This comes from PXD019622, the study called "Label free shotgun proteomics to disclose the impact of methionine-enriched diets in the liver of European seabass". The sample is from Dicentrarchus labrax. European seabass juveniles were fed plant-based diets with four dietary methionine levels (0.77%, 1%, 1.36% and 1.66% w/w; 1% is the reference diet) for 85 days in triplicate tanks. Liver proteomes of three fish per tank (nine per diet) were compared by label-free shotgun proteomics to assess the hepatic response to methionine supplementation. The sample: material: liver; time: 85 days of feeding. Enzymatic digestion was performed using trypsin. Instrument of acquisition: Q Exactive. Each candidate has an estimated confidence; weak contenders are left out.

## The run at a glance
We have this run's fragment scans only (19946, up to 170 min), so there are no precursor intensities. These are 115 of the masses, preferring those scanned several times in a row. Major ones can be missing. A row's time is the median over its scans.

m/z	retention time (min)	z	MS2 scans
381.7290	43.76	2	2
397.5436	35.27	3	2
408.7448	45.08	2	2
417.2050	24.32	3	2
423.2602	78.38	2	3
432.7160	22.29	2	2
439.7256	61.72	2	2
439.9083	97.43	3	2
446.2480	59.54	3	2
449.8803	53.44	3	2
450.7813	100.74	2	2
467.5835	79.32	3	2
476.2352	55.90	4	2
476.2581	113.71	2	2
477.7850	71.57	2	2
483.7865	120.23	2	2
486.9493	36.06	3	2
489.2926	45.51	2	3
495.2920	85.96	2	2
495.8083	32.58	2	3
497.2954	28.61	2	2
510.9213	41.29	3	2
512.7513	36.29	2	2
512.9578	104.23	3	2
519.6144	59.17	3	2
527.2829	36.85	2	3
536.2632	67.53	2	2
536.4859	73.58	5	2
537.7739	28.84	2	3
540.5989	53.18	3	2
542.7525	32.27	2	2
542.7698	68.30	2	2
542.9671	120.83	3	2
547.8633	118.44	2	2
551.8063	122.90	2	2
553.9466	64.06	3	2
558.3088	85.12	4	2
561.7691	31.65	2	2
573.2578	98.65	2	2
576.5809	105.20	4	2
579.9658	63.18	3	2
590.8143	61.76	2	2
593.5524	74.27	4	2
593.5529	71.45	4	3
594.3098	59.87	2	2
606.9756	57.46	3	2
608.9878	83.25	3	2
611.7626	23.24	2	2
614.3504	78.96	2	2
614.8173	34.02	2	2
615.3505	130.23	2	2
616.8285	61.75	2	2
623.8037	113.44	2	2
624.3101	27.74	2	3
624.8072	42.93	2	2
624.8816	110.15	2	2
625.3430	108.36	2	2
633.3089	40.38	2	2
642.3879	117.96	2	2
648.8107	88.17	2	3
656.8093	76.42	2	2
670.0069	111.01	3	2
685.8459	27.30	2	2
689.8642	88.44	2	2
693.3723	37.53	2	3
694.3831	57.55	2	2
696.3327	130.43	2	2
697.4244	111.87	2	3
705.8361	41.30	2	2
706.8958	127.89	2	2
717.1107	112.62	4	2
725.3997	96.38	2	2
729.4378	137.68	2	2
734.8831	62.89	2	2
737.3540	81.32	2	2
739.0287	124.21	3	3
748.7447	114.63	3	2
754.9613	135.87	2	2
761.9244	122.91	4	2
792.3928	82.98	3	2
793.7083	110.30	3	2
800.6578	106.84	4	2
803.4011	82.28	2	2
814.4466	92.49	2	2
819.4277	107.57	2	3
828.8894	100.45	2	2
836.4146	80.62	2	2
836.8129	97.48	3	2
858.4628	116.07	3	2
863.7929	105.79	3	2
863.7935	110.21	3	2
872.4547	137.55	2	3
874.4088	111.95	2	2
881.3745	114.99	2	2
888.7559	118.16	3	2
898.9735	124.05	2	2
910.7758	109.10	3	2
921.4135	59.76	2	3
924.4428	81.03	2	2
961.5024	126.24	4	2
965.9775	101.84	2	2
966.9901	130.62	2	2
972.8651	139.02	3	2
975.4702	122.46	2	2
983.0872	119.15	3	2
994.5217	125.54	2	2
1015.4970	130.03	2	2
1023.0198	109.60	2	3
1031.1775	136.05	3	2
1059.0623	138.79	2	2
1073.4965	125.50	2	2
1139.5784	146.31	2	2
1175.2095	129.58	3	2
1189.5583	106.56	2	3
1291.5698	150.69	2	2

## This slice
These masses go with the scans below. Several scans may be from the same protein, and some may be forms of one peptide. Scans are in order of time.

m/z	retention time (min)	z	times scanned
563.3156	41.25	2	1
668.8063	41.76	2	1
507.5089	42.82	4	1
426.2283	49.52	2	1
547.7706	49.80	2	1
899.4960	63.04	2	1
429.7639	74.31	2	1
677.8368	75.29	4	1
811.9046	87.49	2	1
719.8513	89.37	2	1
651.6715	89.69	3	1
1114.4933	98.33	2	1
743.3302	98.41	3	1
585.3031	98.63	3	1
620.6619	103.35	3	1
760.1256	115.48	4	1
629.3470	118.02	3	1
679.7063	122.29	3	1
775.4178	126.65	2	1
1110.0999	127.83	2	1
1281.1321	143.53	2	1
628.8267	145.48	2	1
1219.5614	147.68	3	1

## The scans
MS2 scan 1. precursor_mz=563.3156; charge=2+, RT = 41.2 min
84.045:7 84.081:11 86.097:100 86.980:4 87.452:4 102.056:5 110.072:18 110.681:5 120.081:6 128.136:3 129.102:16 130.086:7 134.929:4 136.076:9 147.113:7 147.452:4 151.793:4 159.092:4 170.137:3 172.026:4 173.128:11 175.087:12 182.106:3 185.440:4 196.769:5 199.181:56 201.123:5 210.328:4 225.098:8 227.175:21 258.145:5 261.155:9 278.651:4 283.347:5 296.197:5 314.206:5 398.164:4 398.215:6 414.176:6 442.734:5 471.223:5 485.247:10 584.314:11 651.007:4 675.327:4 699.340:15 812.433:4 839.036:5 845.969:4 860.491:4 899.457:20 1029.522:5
Peaks accounted for:
147.113 y1
261.155 y2
398.215 y3
485.247 y4
584.314 y5
699.340 y6
812.433 y7
899.457 y8
227.175 b2
314.206 b3
129.102 y1-H2O
130.086 y1-NH3
296.197 b3-H2O
199.181 a2
173.128 int. LS-CO
201.123 int. LS
225.098 int. SH
84.081 imm(K-NH3)
86.097 imm(L/I)
110.072 imm(H)
Peptide matches:
#1 LLSLDVSHNK | near certain
From: Lumican (A0A8C4ISM2)

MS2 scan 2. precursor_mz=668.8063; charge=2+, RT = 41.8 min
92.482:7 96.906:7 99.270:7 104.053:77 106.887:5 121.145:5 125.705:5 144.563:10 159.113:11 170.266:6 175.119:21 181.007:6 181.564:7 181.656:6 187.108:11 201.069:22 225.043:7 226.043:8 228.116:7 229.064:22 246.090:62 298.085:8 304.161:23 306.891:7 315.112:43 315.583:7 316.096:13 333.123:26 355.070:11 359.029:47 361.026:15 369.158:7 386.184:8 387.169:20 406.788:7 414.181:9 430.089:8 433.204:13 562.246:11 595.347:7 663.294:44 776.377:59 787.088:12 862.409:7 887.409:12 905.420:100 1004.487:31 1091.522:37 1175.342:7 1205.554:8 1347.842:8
Peaks accounted for:
175.119 y1
304.161 y2
433.204 y3
562.246 y4
663.294 y5
776.377 y6
905.420 y7
1004.487 y8
1091.522 y9
1205.554 y10
246.090 b2
333.123 b3
887.409 y7-H2O
229.064 b2-NH3
315.112 b3-H2O
316.096 b3-NH3
414.181 b4-H2O
159.113 int. SV-CO
187.108 int. SV
104.053 imm(M)
Peptide matches:
#1 MNSVELTEEER | near certain
From: Heme oxygenase (LOC127354161, A1YVV0)

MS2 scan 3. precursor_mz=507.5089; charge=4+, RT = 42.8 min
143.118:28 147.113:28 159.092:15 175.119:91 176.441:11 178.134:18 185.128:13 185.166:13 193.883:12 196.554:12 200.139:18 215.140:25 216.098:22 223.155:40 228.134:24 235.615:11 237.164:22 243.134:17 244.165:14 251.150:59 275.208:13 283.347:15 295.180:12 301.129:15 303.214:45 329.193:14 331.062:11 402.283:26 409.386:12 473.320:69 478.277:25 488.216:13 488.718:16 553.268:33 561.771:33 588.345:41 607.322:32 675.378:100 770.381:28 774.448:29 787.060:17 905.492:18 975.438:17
Peaks accounted for:
175.119 y1
303.214 y2
402.283 y3
473.320 y4
237.164 y4 2+
588.345 y5
675.378 y6
774.448 y7
905.492 y8
251.150 b2
478.277 b4
607.322 b5
770.381 b6
561.771 b9 2+
223.155 a2
200.139 int. LN-CO
215.140 int. LE-CO
216.098 int. SQ
228.134 int. LN
243.134 int. LE
301.129 int. YH
Peptide matches:
#1 HLNLEYHSQMVSDAVKR | near certain
From: Isocitrate dehydrogenase [NAD] subunit, mitochondrial (IDH3B, E6ZG05)

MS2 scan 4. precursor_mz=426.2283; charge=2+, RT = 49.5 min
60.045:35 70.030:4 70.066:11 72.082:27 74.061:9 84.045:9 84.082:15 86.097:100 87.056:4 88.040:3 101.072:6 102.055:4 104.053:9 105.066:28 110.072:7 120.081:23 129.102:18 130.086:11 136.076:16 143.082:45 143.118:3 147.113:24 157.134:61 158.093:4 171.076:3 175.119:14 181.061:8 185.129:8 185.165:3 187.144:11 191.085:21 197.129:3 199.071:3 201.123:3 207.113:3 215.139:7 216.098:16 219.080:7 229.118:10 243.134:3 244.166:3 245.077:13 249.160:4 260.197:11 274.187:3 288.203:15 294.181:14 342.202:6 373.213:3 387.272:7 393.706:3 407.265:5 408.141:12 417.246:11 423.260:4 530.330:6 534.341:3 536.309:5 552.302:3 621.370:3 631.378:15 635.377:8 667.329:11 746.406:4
Peaks accounted for:
147.113 y1
260.197 y2
423.260 y3
552.302 y4
667.329 y5
185.129 b2
129.102 y1-H2O
130.086 y1-NH3
157.134 a2
408.141 int. DEY
84.045 imm(E-H2O)
84.082 imm(K-NH3)
86.097 imm(L/I)
88.040 imm(D)
102.055 imm(E)
136.076 imm(Y)
Peptide matches:
#1 AIDEYLK | near certain
From: All-trans-retinol 13,14-reductase (retsat.2, A0A8C4HDT6)

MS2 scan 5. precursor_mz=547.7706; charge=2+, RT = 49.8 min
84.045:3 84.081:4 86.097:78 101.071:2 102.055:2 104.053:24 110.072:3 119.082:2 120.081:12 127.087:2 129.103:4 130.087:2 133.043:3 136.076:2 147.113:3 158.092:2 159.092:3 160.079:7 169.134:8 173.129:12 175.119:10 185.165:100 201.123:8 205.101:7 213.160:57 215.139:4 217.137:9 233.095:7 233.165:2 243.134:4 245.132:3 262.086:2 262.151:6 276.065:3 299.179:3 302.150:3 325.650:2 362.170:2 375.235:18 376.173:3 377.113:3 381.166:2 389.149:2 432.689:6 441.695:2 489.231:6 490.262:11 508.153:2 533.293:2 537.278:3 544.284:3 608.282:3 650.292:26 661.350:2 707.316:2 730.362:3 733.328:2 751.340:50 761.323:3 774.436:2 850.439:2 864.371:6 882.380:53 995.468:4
Peaks accounted for: no ion series assigned
Peptide matches: unidentified

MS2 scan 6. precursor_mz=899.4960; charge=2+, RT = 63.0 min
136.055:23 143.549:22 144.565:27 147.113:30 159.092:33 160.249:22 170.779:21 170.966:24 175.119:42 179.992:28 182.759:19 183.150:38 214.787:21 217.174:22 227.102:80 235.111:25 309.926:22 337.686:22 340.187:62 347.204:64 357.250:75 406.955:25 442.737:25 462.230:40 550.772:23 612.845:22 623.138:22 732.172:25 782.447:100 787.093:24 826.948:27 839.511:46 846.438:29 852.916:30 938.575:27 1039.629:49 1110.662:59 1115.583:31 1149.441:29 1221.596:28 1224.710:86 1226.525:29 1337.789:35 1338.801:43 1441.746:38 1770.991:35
Peaks accounted for:
147.113 y1
357.250 y3
839.511 y7
938.575 y8
1039.629 y9
1110.662 y10
1224.710 y11
1337.789 y12
782.447 y14 2+
235.111 b2
1115.583 b10
1441.746 b13
340.187 int. PEL
1338.801 y12 isotope
Peptide matches:
#1 FSPELNATVRPQTPLK | near certain
From: All-trans-retinol 13,14-reductase (retsat.2, A0A8C4HDT6)

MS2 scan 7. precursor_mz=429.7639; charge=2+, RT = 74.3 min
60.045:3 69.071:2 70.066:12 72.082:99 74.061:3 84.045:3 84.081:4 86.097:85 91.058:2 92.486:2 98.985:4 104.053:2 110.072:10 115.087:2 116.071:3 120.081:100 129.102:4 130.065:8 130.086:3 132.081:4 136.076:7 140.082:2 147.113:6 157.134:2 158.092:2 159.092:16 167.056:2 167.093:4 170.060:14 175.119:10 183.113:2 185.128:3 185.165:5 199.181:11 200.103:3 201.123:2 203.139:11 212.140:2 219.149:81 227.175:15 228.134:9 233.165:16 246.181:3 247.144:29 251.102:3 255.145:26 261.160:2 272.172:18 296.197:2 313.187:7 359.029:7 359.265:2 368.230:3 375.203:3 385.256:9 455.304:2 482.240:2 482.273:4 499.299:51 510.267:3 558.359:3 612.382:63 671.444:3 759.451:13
Peaks accounted for:
175.119 y1
272.172 y2
385.256 y3
499.299 y4
612.382 y5
759.451 y6
247.144 b2
158.092 y1-NH3
255.145 y2-NH3
368.230 y3-NH3
482.273 y4-NH3
219.149 a2
228.134 int. IN
233.165 int. FI-CO
261.160 int. FI
375.203 int. FIN
70.066 imm(P)
72.082 imm(V)
86.097 imm(L/I)
120.081 imm(F)
Peptide matches:
#1 VFINLPR | near certain
From: Thioredoxin-like protein 1 (txnl1, A0A8C4DQ79)

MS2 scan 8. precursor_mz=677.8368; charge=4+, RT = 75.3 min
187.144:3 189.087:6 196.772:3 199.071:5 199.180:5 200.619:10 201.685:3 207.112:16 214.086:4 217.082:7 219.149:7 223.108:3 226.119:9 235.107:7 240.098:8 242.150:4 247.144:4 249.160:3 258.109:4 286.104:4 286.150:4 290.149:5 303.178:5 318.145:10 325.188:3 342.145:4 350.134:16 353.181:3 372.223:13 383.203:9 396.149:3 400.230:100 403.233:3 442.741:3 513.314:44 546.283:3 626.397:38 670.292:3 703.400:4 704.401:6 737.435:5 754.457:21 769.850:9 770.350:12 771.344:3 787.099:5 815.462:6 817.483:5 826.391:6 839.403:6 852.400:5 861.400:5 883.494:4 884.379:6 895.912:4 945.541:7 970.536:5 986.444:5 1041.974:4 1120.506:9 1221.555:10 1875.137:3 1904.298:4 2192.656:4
Peaks accounted for:
303.178 y2
400.230 y3
200.619 y3 2+
513.314 y4
626.397 y5
754.457 y6
883.494 y7
970.536 y8
235.107 b2
350.134 b3
884.379 b7
1120.506 b9
1221.555 b10
769.850 b13 2+
826.391 b14 2+
1041.974 b18 2+
286.150 y2-NH3
383.203 y3-NH3
737.435 y6-NH3
861.400 b15-NH3 2+
207.112 a2
189.087 int. SE-CO
199.071 int. SE-H2O
217.082 int. SE
226.119 int. PQ
240.098 int. EQ-H2O
242.150 int. QL
258.109 int. EQ
318.145 int. PGY
770.350 b13 2+ isotope
Peptide matches:
#1 YADYNKEVHTPGYLSSEQLLPQR | near certain
From: Moesin (msna, A0A8P4G188)

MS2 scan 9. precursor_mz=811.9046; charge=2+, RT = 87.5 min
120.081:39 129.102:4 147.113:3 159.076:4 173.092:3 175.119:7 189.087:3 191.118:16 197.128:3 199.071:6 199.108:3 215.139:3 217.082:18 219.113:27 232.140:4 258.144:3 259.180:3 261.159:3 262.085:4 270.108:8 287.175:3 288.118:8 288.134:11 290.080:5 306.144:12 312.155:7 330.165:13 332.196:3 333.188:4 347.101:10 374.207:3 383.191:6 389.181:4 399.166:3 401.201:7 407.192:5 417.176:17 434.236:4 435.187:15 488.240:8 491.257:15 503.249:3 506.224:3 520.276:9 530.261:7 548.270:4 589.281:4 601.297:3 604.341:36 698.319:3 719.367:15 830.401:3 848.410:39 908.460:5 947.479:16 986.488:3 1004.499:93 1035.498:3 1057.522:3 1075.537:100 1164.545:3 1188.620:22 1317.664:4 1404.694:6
Peaks accounted for:
175.119 y1
232.140 y2
333.188 y3
434.236 y4
491.257 y5
604.341 y6
719.367 y7
848.410 y8
947.479 y9
1004.499 y10
1075.537 y11
1188.620 y12
1317.664 y13
1404.694 y14
219.113 b2
306.144 b3
435.187 b4
548.270 b5
830.401 y8-H2O
986.488 y10-H2O
1057.522 y11-H2O
288.134 b3-H2O
417.176 b4-H2O
530.261 b5-H2O
601.297 b6-H2O
191.118 a2
407.192 a4
520.276 a5
159.076 int. AS
189.087 int. SE-CO
199.071 int. SE-H2O
217.082 int. SE
270.108 int. ASE-H2O
288.118 int. ASE
312.155 int. SEI-H2O
330.165 int. SEI
401.201 int. ASEI
120.081 imm(F)
Peptide matches:
#1 FASEIAGVEDLGTTGR | near certain
From: NADH-ubiquinone oxidoreductase 75 kDa subunit, mitochondrial (A0A8C4P134)
Looks chimeric with: C(+57.02)EGIEFDAITPDEK, charge 2, m/z 812.36; its peaks: y1 147.113, b2 290.080, b3 347.101, y5 589.281, y9 1035.498, y10 1164.545

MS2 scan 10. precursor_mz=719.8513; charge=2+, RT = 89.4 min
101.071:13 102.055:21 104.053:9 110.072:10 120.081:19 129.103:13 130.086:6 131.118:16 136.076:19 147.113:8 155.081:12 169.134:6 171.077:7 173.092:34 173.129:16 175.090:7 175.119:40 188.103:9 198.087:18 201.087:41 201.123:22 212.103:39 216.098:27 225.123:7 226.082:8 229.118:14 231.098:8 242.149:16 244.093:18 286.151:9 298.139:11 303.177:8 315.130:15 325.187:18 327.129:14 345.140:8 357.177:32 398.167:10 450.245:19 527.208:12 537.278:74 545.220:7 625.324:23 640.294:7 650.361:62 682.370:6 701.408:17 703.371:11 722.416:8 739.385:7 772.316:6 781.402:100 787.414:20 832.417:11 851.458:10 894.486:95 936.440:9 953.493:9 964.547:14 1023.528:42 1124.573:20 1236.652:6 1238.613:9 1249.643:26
Peaks accounted for:
175.119 y1
303.177 y2
450.245 y3
537.278 y4
650.361 y5
781.402 y6
894.486 y7
1023.528 y8
1124.573 y9
1238.613 y10
201.087 b2
315.130 b3
545.220 b5
286.151 y2-NH3
398.167 b4-H2O
527.208 b5-H2O
640.294 b6-H2O
772.316 b7-NH3
173.092 a2
173.129 int. LS-CO
188.103 int. NT-CO
198.087 int. NT-H2O
201.123 int. LS
216.098 int. NT
226.082 int. EN-H2O
231.098 int. TE
244.093 int. EN
327.129 int. ENT-H2O
345.140 int. ENT
101.071 imm(Q)
102.055 imm(E)
104.053 imm(M)
120.081 imm(F)
Peptide matches:
#1 AENTELMLSFQR | near certain
From: Heme oxygenase (LOC127354161, A1YVV0)

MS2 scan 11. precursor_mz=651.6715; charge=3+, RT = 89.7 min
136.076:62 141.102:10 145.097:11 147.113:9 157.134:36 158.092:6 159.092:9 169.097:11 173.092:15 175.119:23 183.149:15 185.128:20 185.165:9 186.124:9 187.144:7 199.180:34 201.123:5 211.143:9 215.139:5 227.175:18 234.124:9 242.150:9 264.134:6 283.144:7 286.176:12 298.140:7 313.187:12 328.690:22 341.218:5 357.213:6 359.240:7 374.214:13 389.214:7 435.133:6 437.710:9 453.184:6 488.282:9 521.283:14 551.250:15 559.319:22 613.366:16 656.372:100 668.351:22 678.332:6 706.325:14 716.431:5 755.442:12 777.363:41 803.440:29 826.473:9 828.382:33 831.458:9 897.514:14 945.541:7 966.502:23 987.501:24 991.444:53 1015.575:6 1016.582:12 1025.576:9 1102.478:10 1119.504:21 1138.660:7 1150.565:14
Peaks accounted for:
175.119 y1
359.240 y3
488.282 y4
559.319 y5
656.372 y6
328.690 y6 2+
803.440 y7
966.502 y8
453.184 b4
706.325 b7
777.363 b8
437.710 b9 2+
987.501 b10
1150.565 b11
158.092 y1-NH3
678.332 a7
141.102 int. AP-CO
157.134 int. LA-CO
169.097 int. AP
183.149 int. PI-CO
185.128 int. LA
211.143 int. PI
298.140 int. PAE
136.076 imm(Y)
Peptide matches:
#1 NSNHPGVAPIYFPAELAR | near certain
From: Heme oxygenase (LOC127354161, A1YVV0)
Looks chimeric with: TAIAIDTIINQK, charge 2, m/z 650.88; its peaks: y1 147.113, b2 173.092, b3 286.176, b4 357.213, y3 389.214, y6 716.431, y7 831.458, y9 1015.575

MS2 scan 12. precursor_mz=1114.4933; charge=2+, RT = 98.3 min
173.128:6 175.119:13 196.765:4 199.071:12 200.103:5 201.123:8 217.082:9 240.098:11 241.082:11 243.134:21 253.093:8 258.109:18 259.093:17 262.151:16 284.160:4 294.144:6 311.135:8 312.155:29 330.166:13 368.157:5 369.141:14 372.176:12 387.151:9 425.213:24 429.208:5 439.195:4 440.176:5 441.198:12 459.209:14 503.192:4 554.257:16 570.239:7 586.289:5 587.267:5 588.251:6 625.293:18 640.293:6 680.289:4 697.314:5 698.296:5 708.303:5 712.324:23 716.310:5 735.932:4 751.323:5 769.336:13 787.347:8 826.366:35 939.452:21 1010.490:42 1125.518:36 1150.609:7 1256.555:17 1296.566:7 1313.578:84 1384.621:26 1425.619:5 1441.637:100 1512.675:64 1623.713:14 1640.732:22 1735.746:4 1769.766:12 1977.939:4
Peaks accounted for:
175.119 y1
262.151 y2
425.213 y3
554.257 y4
625.293 y5
712.324 y6
826.366 y7
939.452 y8
1010.490 y9
1125.518 y10
1256.555 y11
1313.578 y12
1384.621 y13
1441.637 y14
1512.675 y15
1640.732 y16
1769.766 y17
217.082 b2
330.166 b3
459.209 b4
588.251 b5
716.310 b6
787.347 b7
1623.713 y16-NH3
199.071 b2-H2O
312.155 b3-H2O
441.198 b4-H2O
570.239 b5-H2O
698.296 b6-H2O
769.336 b7-H2O
173.128 int. SL-CO
200.103 int. QA
201.123 int. SL
240.098 int. EQ-H2O
241.082 int. EE-H2O
243.134 int. LE
258.109 int. EQ
259.093 int. EE
369.141 int. EEQ-H2O
372.176 int. LEE
387.151 int. EEQ
Peptide matches:
#1 ESLEEQAGAGMDALNSAEYSR | near certain
From: 2-oxo-4-hydroxy-4-carboxy-5-ureidoimidazoline decarboxylase (PRHOXNB, E6ZIS3)

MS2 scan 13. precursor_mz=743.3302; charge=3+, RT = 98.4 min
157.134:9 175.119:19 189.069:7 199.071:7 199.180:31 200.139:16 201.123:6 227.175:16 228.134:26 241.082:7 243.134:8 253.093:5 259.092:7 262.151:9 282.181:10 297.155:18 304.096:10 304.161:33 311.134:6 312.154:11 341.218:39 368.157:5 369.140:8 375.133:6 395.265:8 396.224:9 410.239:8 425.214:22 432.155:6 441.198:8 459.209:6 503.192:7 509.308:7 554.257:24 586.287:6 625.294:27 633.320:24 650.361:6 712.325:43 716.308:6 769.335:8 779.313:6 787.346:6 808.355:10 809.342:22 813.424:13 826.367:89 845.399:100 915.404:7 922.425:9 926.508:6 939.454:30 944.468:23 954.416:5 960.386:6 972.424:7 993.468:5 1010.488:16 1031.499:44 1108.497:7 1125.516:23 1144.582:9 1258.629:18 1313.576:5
The same neutral mass as scan 12, at another charge and at about the same time. Recurring here: scan 12's y4, y5, y6, y7, y8, y9, y10 and y12.
Peaks accounted for:
175.119 y1
262.151 y2
425.214 y3
554.257 y4
625.294 y5
712.325 y6
826.367 y7
939.454 y8
1010.488 y9
1125.516 y10
1313.576 y12
459.209 b4
716.308 b6
787.346 b7
915.404 b9
972.424 b10
808.355 y7-H2O
809.342 y7-NH3
922.425 y8-NH3
993.468 y9-NH3
1108.497 y10-NH3
199.071 b2-H2O
312.154 b3-H2O
441.198 b4-H2O
769.335 b7-H2O
954.416 b10-H2O
189.069 int. GM
200.139 int. LN-CO
201.123 int. SL
228.134 int. LN
241.082 int. EE-H2O
243.134 int. LE
259.092 int. EE
304.096 int. GMD
375.133 int. AGMD
Peptide matches:
#1 ESLEEQAGAGMDALNSAEYSR | near certain
From: 2-oxo-4-hydroxy-4-carboxy-5-ureidoimidazoline decarboxylase (PRHOXNB, E6ZIS3)
Looks chimeric with: LINLSVPDTIDER, charge 2, m/z 742.90; its peaks: b2 227.175, y2 304.161, b3 341.218, y5 633.320, y7 845.399, y8 944.468, y9 1031.499, y10 1144.582, y11 1258.629

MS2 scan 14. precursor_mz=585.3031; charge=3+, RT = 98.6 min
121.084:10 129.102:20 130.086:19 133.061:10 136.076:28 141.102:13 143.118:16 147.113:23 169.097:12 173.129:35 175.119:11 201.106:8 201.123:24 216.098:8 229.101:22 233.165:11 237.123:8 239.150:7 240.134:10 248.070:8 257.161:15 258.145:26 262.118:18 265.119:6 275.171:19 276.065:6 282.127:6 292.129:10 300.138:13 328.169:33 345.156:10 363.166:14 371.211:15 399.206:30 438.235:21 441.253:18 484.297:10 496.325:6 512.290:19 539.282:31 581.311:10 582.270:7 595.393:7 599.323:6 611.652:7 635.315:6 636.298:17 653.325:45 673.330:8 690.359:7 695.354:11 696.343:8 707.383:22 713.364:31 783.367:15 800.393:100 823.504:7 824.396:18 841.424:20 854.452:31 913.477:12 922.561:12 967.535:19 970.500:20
Peaks accounted for:
147.113 y1
275.171 y2
438.235 y3
539.282 y4
653.325 y5
800.393 y6
913.477 y7
970.500 y8
169.097 b2
300.138 b3
399.206 b4
512.290 b5
599.323 b6
713.364 b7
841.424 b9
129.102 y1-H2O
130.086 y1-NH3
257.161 y2-H2O
258.145 y2-NH3
635.315 y5-H2O
636.298 y5-NH3
783.367 y6-NH3
282.127 b3-H2O
581.311 b6-H2O
695.354 b7-H2O
696.343 b7-NH3
824.396 b9-NH3
141.102 a2
371.211 a4
484.297 a5
173.129 int. IS-CO
201.106 int. PM-CO
201.123 int. IS
216.098 int. NT
229.101 int. PM
237.123 int. TY-CO
262.118 int. FN
265.119 int. TY
292.129 int. YQ
328.169 int. PMV
345.156 int. FNT-H2O
363.166 int. FNT
441.253 int. PMVI
136.076 imm(Y)
Peptide matches:
#1 APMVISNAGIFNTYQK | near certain
From: All-trans-retinol 13,14-reductase (retsat.2, A0A8C4HDT6)
Looks chimeric with: KNIYGNIEDLVVHIK, charge 3, m/z 585.67; its peaks: y4 496.325, y5 595.393, b6 690.359, y7 823.504

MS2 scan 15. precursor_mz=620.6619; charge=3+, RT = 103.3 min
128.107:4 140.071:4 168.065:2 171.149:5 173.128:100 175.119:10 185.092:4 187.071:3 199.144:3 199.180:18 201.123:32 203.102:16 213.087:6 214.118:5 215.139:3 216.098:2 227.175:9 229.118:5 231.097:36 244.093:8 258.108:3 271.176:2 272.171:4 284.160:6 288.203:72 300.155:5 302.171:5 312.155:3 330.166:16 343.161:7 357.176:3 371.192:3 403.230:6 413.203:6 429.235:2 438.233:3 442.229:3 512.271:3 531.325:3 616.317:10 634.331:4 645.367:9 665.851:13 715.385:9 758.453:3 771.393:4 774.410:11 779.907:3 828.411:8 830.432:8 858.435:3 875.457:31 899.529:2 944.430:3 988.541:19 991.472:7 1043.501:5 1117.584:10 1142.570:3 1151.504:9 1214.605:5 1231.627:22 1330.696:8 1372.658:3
Peaks accounted for:
175.119 y1
288.203 y2
403.230 y3
531.325 y4
645.367 y5
774.410 y6
875.457 y7
438.233 y7 2+
988.541 y8
1117.584 y9
1231.627 y10
616.317 y10 2+
1330.696 y11
665.851 y11 2+
715.385 y12 2+
779.907 y13 2+
830.432 y14 2+
201.123 b2
302.171 b3
271.176 y2-NH3
858.435 y7-NH3
1214.605 y10-NH3
771.393 y13-NH3 2+
284.160 b3-H2O
413.203 b4-H2O
512.271 b5-H2O
173.128 a2
171.149 int. VV-CO
199.144 int. VV
203.102 int. TE-CO
213.087 int. TE-H2O
214.118 int. VN
215.139 int. LT
216.098 int. NE-CO
229.118 int. EV
231.097 int. TE
244.093 int. NE
312.155 int. TEV-H2O
330.166 int. TEV
343.161 int. VNE
357.176 int. NEL
429.235 int. TEVV
442.229 int. EVVN
Peptide matches:
#1 SLTEVVNELTENKDLR | near certain
From: All-trans-retinol 13,14-reductase (retsat.2, A0A8C4HDT6)

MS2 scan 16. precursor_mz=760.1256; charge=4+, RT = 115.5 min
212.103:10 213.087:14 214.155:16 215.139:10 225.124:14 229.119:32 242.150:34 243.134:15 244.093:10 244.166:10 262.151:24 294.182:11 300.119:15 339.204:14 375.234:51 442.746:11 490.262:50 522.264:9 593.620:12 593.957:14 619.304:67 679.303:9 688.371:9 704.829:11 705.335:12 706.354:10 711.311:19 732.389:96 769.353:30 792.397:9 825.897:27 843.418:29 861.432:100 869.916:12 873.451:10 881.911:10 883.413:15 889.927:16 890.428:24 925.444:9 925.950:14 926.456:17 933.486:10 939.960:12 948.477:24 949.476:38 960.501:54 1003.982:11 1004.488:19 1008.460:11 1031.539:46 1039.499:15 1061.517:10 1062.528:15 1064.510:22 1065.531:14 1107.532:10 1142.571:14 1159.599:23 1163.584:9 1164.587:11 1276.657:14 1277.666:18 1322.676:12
Peaks accounted for:
262.151 y2
375.234 y3
490.262 y4
619.304 y5
732.389 y6
861.432 y7
960.501 y8
1031.539 y9
1159.599 y10
229.119 b2
883.413 b15 2+
939.960 b16 2+
1003.982 b17 2+
1039.499 b18 2+
843.418 y7-H2O
1142.571 y10-NH3
213.087 int. PD
214.155 int. IQ-CO
215.139 int. EL-CO
225.124 int. EL-H2O
242.150 int. IQ
243.134 int. EL
244.093 int. NE
300.119 int. PDS
679.303 int. PDSLHE
1004.488 b17 2+ isotope
Peptide matches:
#1 DLPDSLHELHLDHNEIQAVELEDLSR | very likely
From: Biglycan (bgnb, A0A8C4H901)

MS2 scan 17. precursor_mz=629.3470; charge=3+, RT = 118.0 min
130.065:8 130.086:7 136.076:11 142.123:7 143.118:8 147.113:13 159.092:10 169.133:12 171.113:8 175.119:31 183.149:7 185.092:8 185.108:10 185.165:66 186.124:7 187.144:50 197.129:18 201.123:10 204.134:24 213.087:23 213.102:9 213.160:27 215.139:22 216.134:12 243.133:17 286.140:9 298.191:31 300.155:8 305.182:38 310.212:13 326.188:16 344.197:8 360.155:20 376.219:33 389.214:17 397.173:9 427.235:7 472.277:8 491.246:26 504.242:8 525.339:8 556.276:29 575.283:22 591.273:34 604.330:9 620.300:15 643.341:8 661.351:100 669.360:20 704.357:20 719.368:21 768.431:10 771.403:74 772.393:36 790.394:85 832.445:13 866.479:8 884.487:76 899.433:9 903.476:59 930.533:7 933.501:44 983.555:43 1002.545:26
Peaks accounted for:
147.113 y1
204.134 y2
305.182 y3
376.219 y4
491.246 y5
604.330 y6
661.351 y7
790.394 y8
903.476 y9
1002.545 y10
216.134 b2
575.283 b5
771.403 b7
884.487 b8
983.555 b9
130.086 y1-NH3
186.124 y2-H2O
643.341 y7-H2O
866.479 b8-H2O
143.118 int. GL-CO
169.133 int. PV-CO
171.113 int. GL
185.092 int. PD-CO
185.165 int. VI-CO
197.129 int. PV
213.087 int. PD
213.160 int. VI
215.139 int. IE-CO
243.133 int. IE
286.140 int. GLD
300.155 int. IEG
310.212 int. PVI
344.197 int. FPV
360.155 int. PDF
556.276 int. PDFPV
669.360 int. PDFPVI
Peptide matches:
#1 SKPDFPVIVIEGLDATGK | near certain
From: UMP-CMP kinase 2, mitochondrial (cmpk2, A0A8C4NXA0)

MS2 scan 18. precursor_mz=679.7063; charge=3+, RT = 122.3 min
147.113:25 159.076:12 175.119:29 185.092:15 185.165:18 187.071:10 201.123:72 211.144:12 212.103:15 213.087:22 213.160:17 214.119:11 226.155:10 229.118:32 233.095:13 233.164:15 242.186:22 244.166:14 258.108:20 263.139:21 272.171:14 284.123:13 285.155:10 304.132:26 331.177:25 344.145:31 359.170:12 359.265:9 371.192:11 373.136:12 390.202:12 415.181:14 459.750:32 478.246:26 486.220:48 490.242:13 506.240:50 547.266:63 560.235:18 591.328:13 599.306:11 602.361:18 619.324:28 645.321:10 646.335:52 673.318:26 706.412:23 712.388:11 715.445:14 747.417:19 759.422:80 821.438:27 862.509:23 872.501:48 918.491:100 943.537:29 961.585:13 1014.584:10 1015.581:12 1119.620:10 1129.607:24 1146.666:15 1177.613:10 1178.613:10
Peaks accounted for:
147.113 y1
359.265 y3
706.412 y6
821.438 y7
918.491 y8
459.750 y8 2+
1177.613 y11
242.186 b2
747.417 b7
1119.620 b11
1178.613 y11 isotope
Peptide matches:
#1 LKPGGFFIGTTPDAFELVK | very likely
From: mRNA (guanine-N(7))-methyltransferase (A0A8P4K1S4)
Looks chimeric with: DIDAAILVGSMPR, charge 2, m/z 679.36; its peaks: y1 175.119, b2 229.118, y2 272.171, b3 344.145, b4 415.181, b5 486.220, y4 490.242, y5 547.266, b6 599.306, y6 646.335, b7 712.388, y7 759.422, y8 872.501, y9 943.537, y11 1129.607

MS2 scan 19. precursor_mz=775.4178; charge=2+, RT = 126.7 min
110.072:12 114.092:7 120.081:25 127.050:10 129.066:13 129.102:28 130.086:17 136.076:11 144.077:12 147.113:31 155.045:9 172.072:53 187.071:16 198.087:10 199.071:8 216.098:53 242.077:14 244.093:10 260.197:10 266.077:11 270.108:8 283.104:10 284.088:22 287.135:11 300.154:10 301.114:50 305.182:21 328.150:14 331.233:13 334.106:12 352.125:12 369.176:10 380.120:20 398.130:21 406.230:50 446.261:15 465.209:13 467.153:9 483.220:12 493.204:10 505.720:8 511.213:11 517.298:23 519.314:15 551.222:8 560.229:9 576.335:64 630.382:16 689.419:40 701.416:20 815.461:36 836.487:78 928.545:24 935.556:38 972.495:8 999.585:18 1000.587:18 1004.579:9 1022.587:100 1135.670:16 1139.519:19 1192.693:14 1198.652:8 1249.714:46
Peaks accounted for:
147.113 y1
305.182 y3
406.230 y4
519.314 y5
576.335 y6
689.419 y7
836.487 y8
935.556 y9
1022.587 y10
1135.670 y11
1192.693 y12
1249.714 y13
172.072 b2
301.114 b3
129.102 y1-H2O
130.086 y1-NH3
1004.579 y10-H2O
155.045 b2-NH3
283.104 b3-H2O
284.088 b3-NH3
398.130 b5-NH3
511.213 b6-NH3
144.077 a2
187.071 int. GE
244.093 int. GEG
120.081 imm(F)
Peptide matches:
#1 NGEGGLSVFLGLTGTK | near certain
From: All-trans-retinol 13,14-reductase (retsat.2, A0A8C4HDT6)
Looks chimeric with: TNADM(+15.99)ALNALADALK, charge 2, m/z 774.39; its peaks: b2 216.098, y2 260.197, b3 287.135, y3 331.233, y4 446.261, y5 517.298, y6 630.382, y7 701.416, y8 815.461, y9 928.545, y10 999.585

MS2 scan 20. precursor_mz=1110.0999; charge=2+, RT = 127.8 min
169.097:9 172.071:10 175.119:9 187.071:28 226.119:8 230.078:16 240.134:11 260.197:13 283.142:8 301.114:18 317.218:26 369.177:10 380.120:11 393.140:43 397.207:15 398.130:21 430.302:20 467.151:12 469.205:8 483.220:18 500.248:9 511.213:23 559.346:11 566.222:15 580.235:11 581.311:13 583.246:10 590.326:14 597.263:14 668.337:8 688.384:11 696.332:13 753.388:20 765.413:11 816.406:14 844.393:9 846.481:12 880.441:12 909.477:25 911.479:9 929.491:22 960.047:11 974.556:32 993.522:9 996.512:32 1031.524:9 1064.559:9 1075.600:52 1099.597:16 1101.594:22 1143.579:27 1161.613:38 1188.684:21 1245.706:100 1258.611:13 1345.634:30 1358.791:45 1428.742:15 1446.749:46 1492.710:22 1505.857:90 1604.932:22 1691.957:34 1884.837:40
Compared with scan 19, this peptide measures about 669.36 Da heavier. Recurring here: that scan's b2 and b3. Shifted by that mass: that scan's y3 to 974.556 (y9 here), y4 to 1075.600 (y10 here), y5 to 1188.684 (y11 here), y6 to 1245.706 (y12 here), y7 to 1358.791 (y13 here).
Peaks accounted for:
260.197 y2
317.218 y3
430.302 y4
559.346 y5
688.384 y6
974.556 y9
1075.600 y10
1188.684 y11
1245.706 y12
1358.791 y13
1505.857 y14
1604.932 y15
1691.957 y16
846.481 y16 2+
960.047 y19 2+
172.071 b2
301.114 b3
1031.524 b11
398.130 b5-NH3
511.213 b6-NH3
597.263 b7-H2O
696.332 b8-H2O
1101.594 prec-NH3 2+
187.071 int. GE
Peptide matches:
#1 NGEGGLSVFLGLTGTKEELGLK | near certain
From: All-trans-retinol 13,14-reductase (retsat.2, A0A8C4HDT6)

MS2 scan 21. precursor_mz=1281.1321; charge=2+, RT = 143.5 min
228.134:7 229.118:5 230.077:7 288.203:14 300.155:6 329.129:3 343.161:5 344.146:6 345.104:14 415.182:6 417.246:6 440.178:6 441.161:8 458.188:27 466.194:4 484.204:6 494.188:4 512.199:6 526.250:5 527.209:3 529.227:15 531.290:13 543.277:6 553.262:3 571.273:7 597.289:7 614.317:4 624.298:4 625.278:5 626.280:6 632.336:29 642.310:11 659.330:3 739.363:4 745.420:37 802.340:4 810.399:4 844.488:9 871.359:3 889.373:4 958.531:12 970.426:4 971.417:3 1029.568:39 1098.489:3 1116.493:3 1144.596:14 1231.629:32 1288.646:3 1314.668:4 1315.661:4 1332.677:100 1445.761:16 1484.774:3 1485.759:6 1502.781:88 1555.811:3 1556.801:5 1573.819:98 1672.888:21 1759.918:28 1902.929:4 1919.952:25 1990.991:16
Peaks accounted for:
288.203 y2
417.246 y3
531.290 y4
632.336 y5
745.420 y6
844.488 y7
958.531 y8
1029.568 y9
1144.596 y10
1231.629 y11
1332.677 y12
1445.761 y13
1502.781 y14
1573.819 y15
1672.888 y16
1759.918 y17
1919.952 y18
1990.991 y19
228.134 b2
343.161 b3
458.188 b4
571.273 b5
642.310 b6
802.340 b7
889.373 b8
1116.493 b11
1314.668 y12-H2O
1315.661 y12-NH3
1484.774 y14-H2O
1485.759 y14-NH3
1555.811 y15-H2O
1556.801 y15-NH3
1902.929 y18-NH3
440.178 b4-H2O
441.161 b4-NH3
553.262 b5-H2O
624.298 b6-H2O
625.278 b6-NH3
871.359 b8-H2O
970.426 b9-H2O
971.417 b9-NH3
1098.489 b11-H2O
543.277 a5
614.317 a6
229.118 int. DL
230.077 int. ND
300.155 int. DLA
344.146 int. DDL
345.104 int. NDD
415.182 int. DDLA
Peptide matches:
#1 LNDDLAC(+57.02)SVAGITSDANVLTNELR | near certain
From: Proteasome subunit alpha type (LOC127351141, A0A8C4I413)

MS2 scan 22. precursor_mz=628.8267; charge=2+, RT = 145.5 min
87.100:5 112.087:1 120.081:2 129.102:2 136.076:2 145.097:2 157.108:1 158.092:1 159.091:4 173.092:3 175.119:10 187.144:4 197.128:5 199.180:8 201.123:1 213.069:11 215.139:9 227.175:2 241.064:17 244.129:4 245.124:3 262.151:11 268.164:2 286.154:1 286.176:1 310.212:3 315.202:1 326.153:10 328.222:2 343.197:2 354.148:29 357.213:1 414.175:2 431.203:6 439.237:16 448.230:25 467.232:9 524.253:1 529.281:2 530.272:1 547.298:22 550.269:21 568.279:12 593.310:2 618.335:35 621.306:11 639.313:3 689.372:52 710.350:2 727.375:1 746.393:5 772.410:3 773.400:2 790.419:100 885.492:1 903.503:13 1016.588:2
Peaks accounted for:
175.119 y1
262.151 y2
448.230 y3
547.298 y4
618.335 y5
689.372 y6
790.419 y7
903.503 y8
1016.588 y9
241.064 b2
354.148 b3
467.232 b4
568.279 b5
639.313 b6
710.350 b7
157.108 y1-H2O
158.092 y1-NH3
245.124 y2-NH3
431.203 y3-NH3
530.272 y4-NH3
772.410 y7-H2O
773.400 y7-NH3
885.492 y8-H2O
550.269 b5-H2O
621.306 b6-H2O
213.069 a2
326.153 a3
439.237 a4
145.097 int. TA-CO
173.092 int. TA
187.144 int. IT-CO
197.128 int. IT-H2O
199.180 int. II-CO
215.139 int. IT
227.175 int. II
244.129 int. TAA
268.164 int. ITA-H2O
286.154 int. VW
286.176 int. ITA
310.212 int. IIT-H2O
328.222 int. IIT
343.197 int. TAAV
357.213 int. ITAA
112.087 imm(R-NH3)
159.091 imm(W)
Peptide matches:
#1 C(+39.99)PIITAAVWSR | likely
From: 2-oxo-4-hydroxy-4-carboxy-5-ureidoimidazoline decarboxylase (PRHOXNB, E6ZIS3), if the peptide is right

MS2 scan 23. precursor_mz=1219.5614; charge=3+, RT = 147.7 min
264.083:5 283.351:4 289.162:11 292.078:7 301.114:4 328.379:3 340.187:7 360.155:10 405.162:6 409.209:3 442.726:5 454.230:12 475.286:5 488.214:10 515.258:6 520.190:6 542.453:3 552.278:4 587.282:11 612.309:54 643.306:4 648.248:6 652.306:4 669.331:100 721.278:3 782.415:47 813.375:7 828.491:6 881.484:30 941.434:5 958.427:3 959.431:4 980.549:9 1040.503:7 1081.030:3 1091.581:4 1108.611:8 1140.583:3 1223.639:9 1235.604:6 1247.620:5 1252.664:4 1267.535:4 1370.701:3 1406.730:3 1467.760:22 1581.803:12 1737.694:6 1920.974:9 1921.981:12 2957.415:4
Peaks accounted for:
289.162 y2
515.258 y4
612.309 y5
669.331 y6
782.415 y7
881.484 y8
980.549 y9
1108.611 y10
1223.639 y11
1370.701 y12
1467.760 y13
1581.803 y14
1920.974 y17
292.078 b2
405.162 b3
520.190 b4
648.248 b5
652.306 y6-NH3
1091.581 y10-NH3
264.083 a2
301.114 int. N(+0.98)GQ
340.187 int. EPL
360.155 int. PFD
454.230 int. PLEN
488.214 int. MLDQ
587.282 int. PFDQV
1921.981 y17 isotope
Peptide matches:
#1 C(+57.02)MLDQMTN(+0.98)GQLQWEPLENPFDQVVLGPPENR | likely
From: All-trans-retinol 13,14-reductase (retsat.2, A0A8C4HDT6), if the peptide is right

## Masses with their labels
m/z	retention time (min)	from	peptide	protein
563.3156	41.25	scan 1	LLSLDVSHNK	Lumican (A0A8C4ISM2)
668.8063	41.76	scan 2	MNSVELTEEER	Heme oxygenase (A1YVV0)
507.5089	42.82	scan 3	HLNLEYHSQMVSDAVKR	IDH3B
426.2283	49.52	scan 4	AIDEYLK	retsat.2
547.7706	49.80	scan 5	unassigned	-
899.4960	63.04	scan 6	FSPELNATVRPQTPLK	retsat.2
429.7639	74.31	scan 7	VFINLPR	txnl1
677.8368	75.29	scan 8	YADYNKEVHTPGYLSSEQLLPQR	msna
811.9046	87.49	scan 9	FASEIAGVEDLGTTGR	NADH-ubiquinone oxidoreductase 75 kDa subunit, mitochondrial (A0A8C4P134)
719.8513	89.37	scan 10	AENTELMLSFQR	Heme oxygenase (A1YVV0)
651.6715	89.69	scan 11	NSNHPGVAPIYFPAELAR	Heme oxygenase (A1YVV0)
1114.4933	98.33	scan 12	ESLEEQAGAGMDALNSAEYSR	PRHOXNB
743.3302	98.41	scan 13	ESLEEQAGAGMDALNSAEYSR	PRHOXNB
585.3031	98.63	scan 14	APMVISNAGIFNTYQK	retsat.2
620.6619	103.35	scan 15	SLTEVVNELTENKDLR	retsat.2
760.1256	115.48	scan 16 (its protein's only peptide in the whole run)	DLPDSLHELHLDHNEIQAVELEDLSR	bgnb (rests on one peptide)
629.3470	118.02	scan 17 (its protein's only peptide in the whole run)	SKPDFPVIVIEGLDATGK	cmpk2 (rests on one peptide)
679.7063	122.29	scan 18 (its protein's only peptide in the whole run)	LKPGGFFIGTTPDAFELVK	mRNA (guanine-N(7))-methyltransferase (A0A8P4K1S4) (rests on one peptide)
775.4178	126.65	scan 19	NGEGGLSVFLGLTGTK	retsat.2
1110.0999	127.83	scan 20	NGEGGLSVFLGLTGTKEELGLK	retsat.2
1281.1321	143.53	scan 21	LNDDLAC(+57.02)SVAGITSDANVLTNELR	Proteasome subunit alpha type (A0A8C4I413)
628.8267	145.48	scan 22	C(+39.99)PIITAAVWSR (uncertain)	PRHOXNB, if the peptide is right
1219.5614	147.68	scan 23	C(+57.02)MLDQMTN(+0.98)GQLQWEPLENPFDQVVLGPPENR (uncertain)	retsat.2, if the peptide is right

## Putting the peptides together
- Scans 2, 10 and 11: 3 peptides of Heme oxygenase (LOC127354161, A1YVV0). These scans cover residues 34-45, 74-91 and 191-201 of its 277 residues.
- Scans 4, 6, 14, 15, 19 and 20: 6 peptides of All-trans-retinol 13,14-reductase (retsat.2, A0A8C4HDT6). These scans cover residues 147-153, 201-216, 307-322, 343-364 and 505-520 of its 574 residues. Scan 23 may belong here too.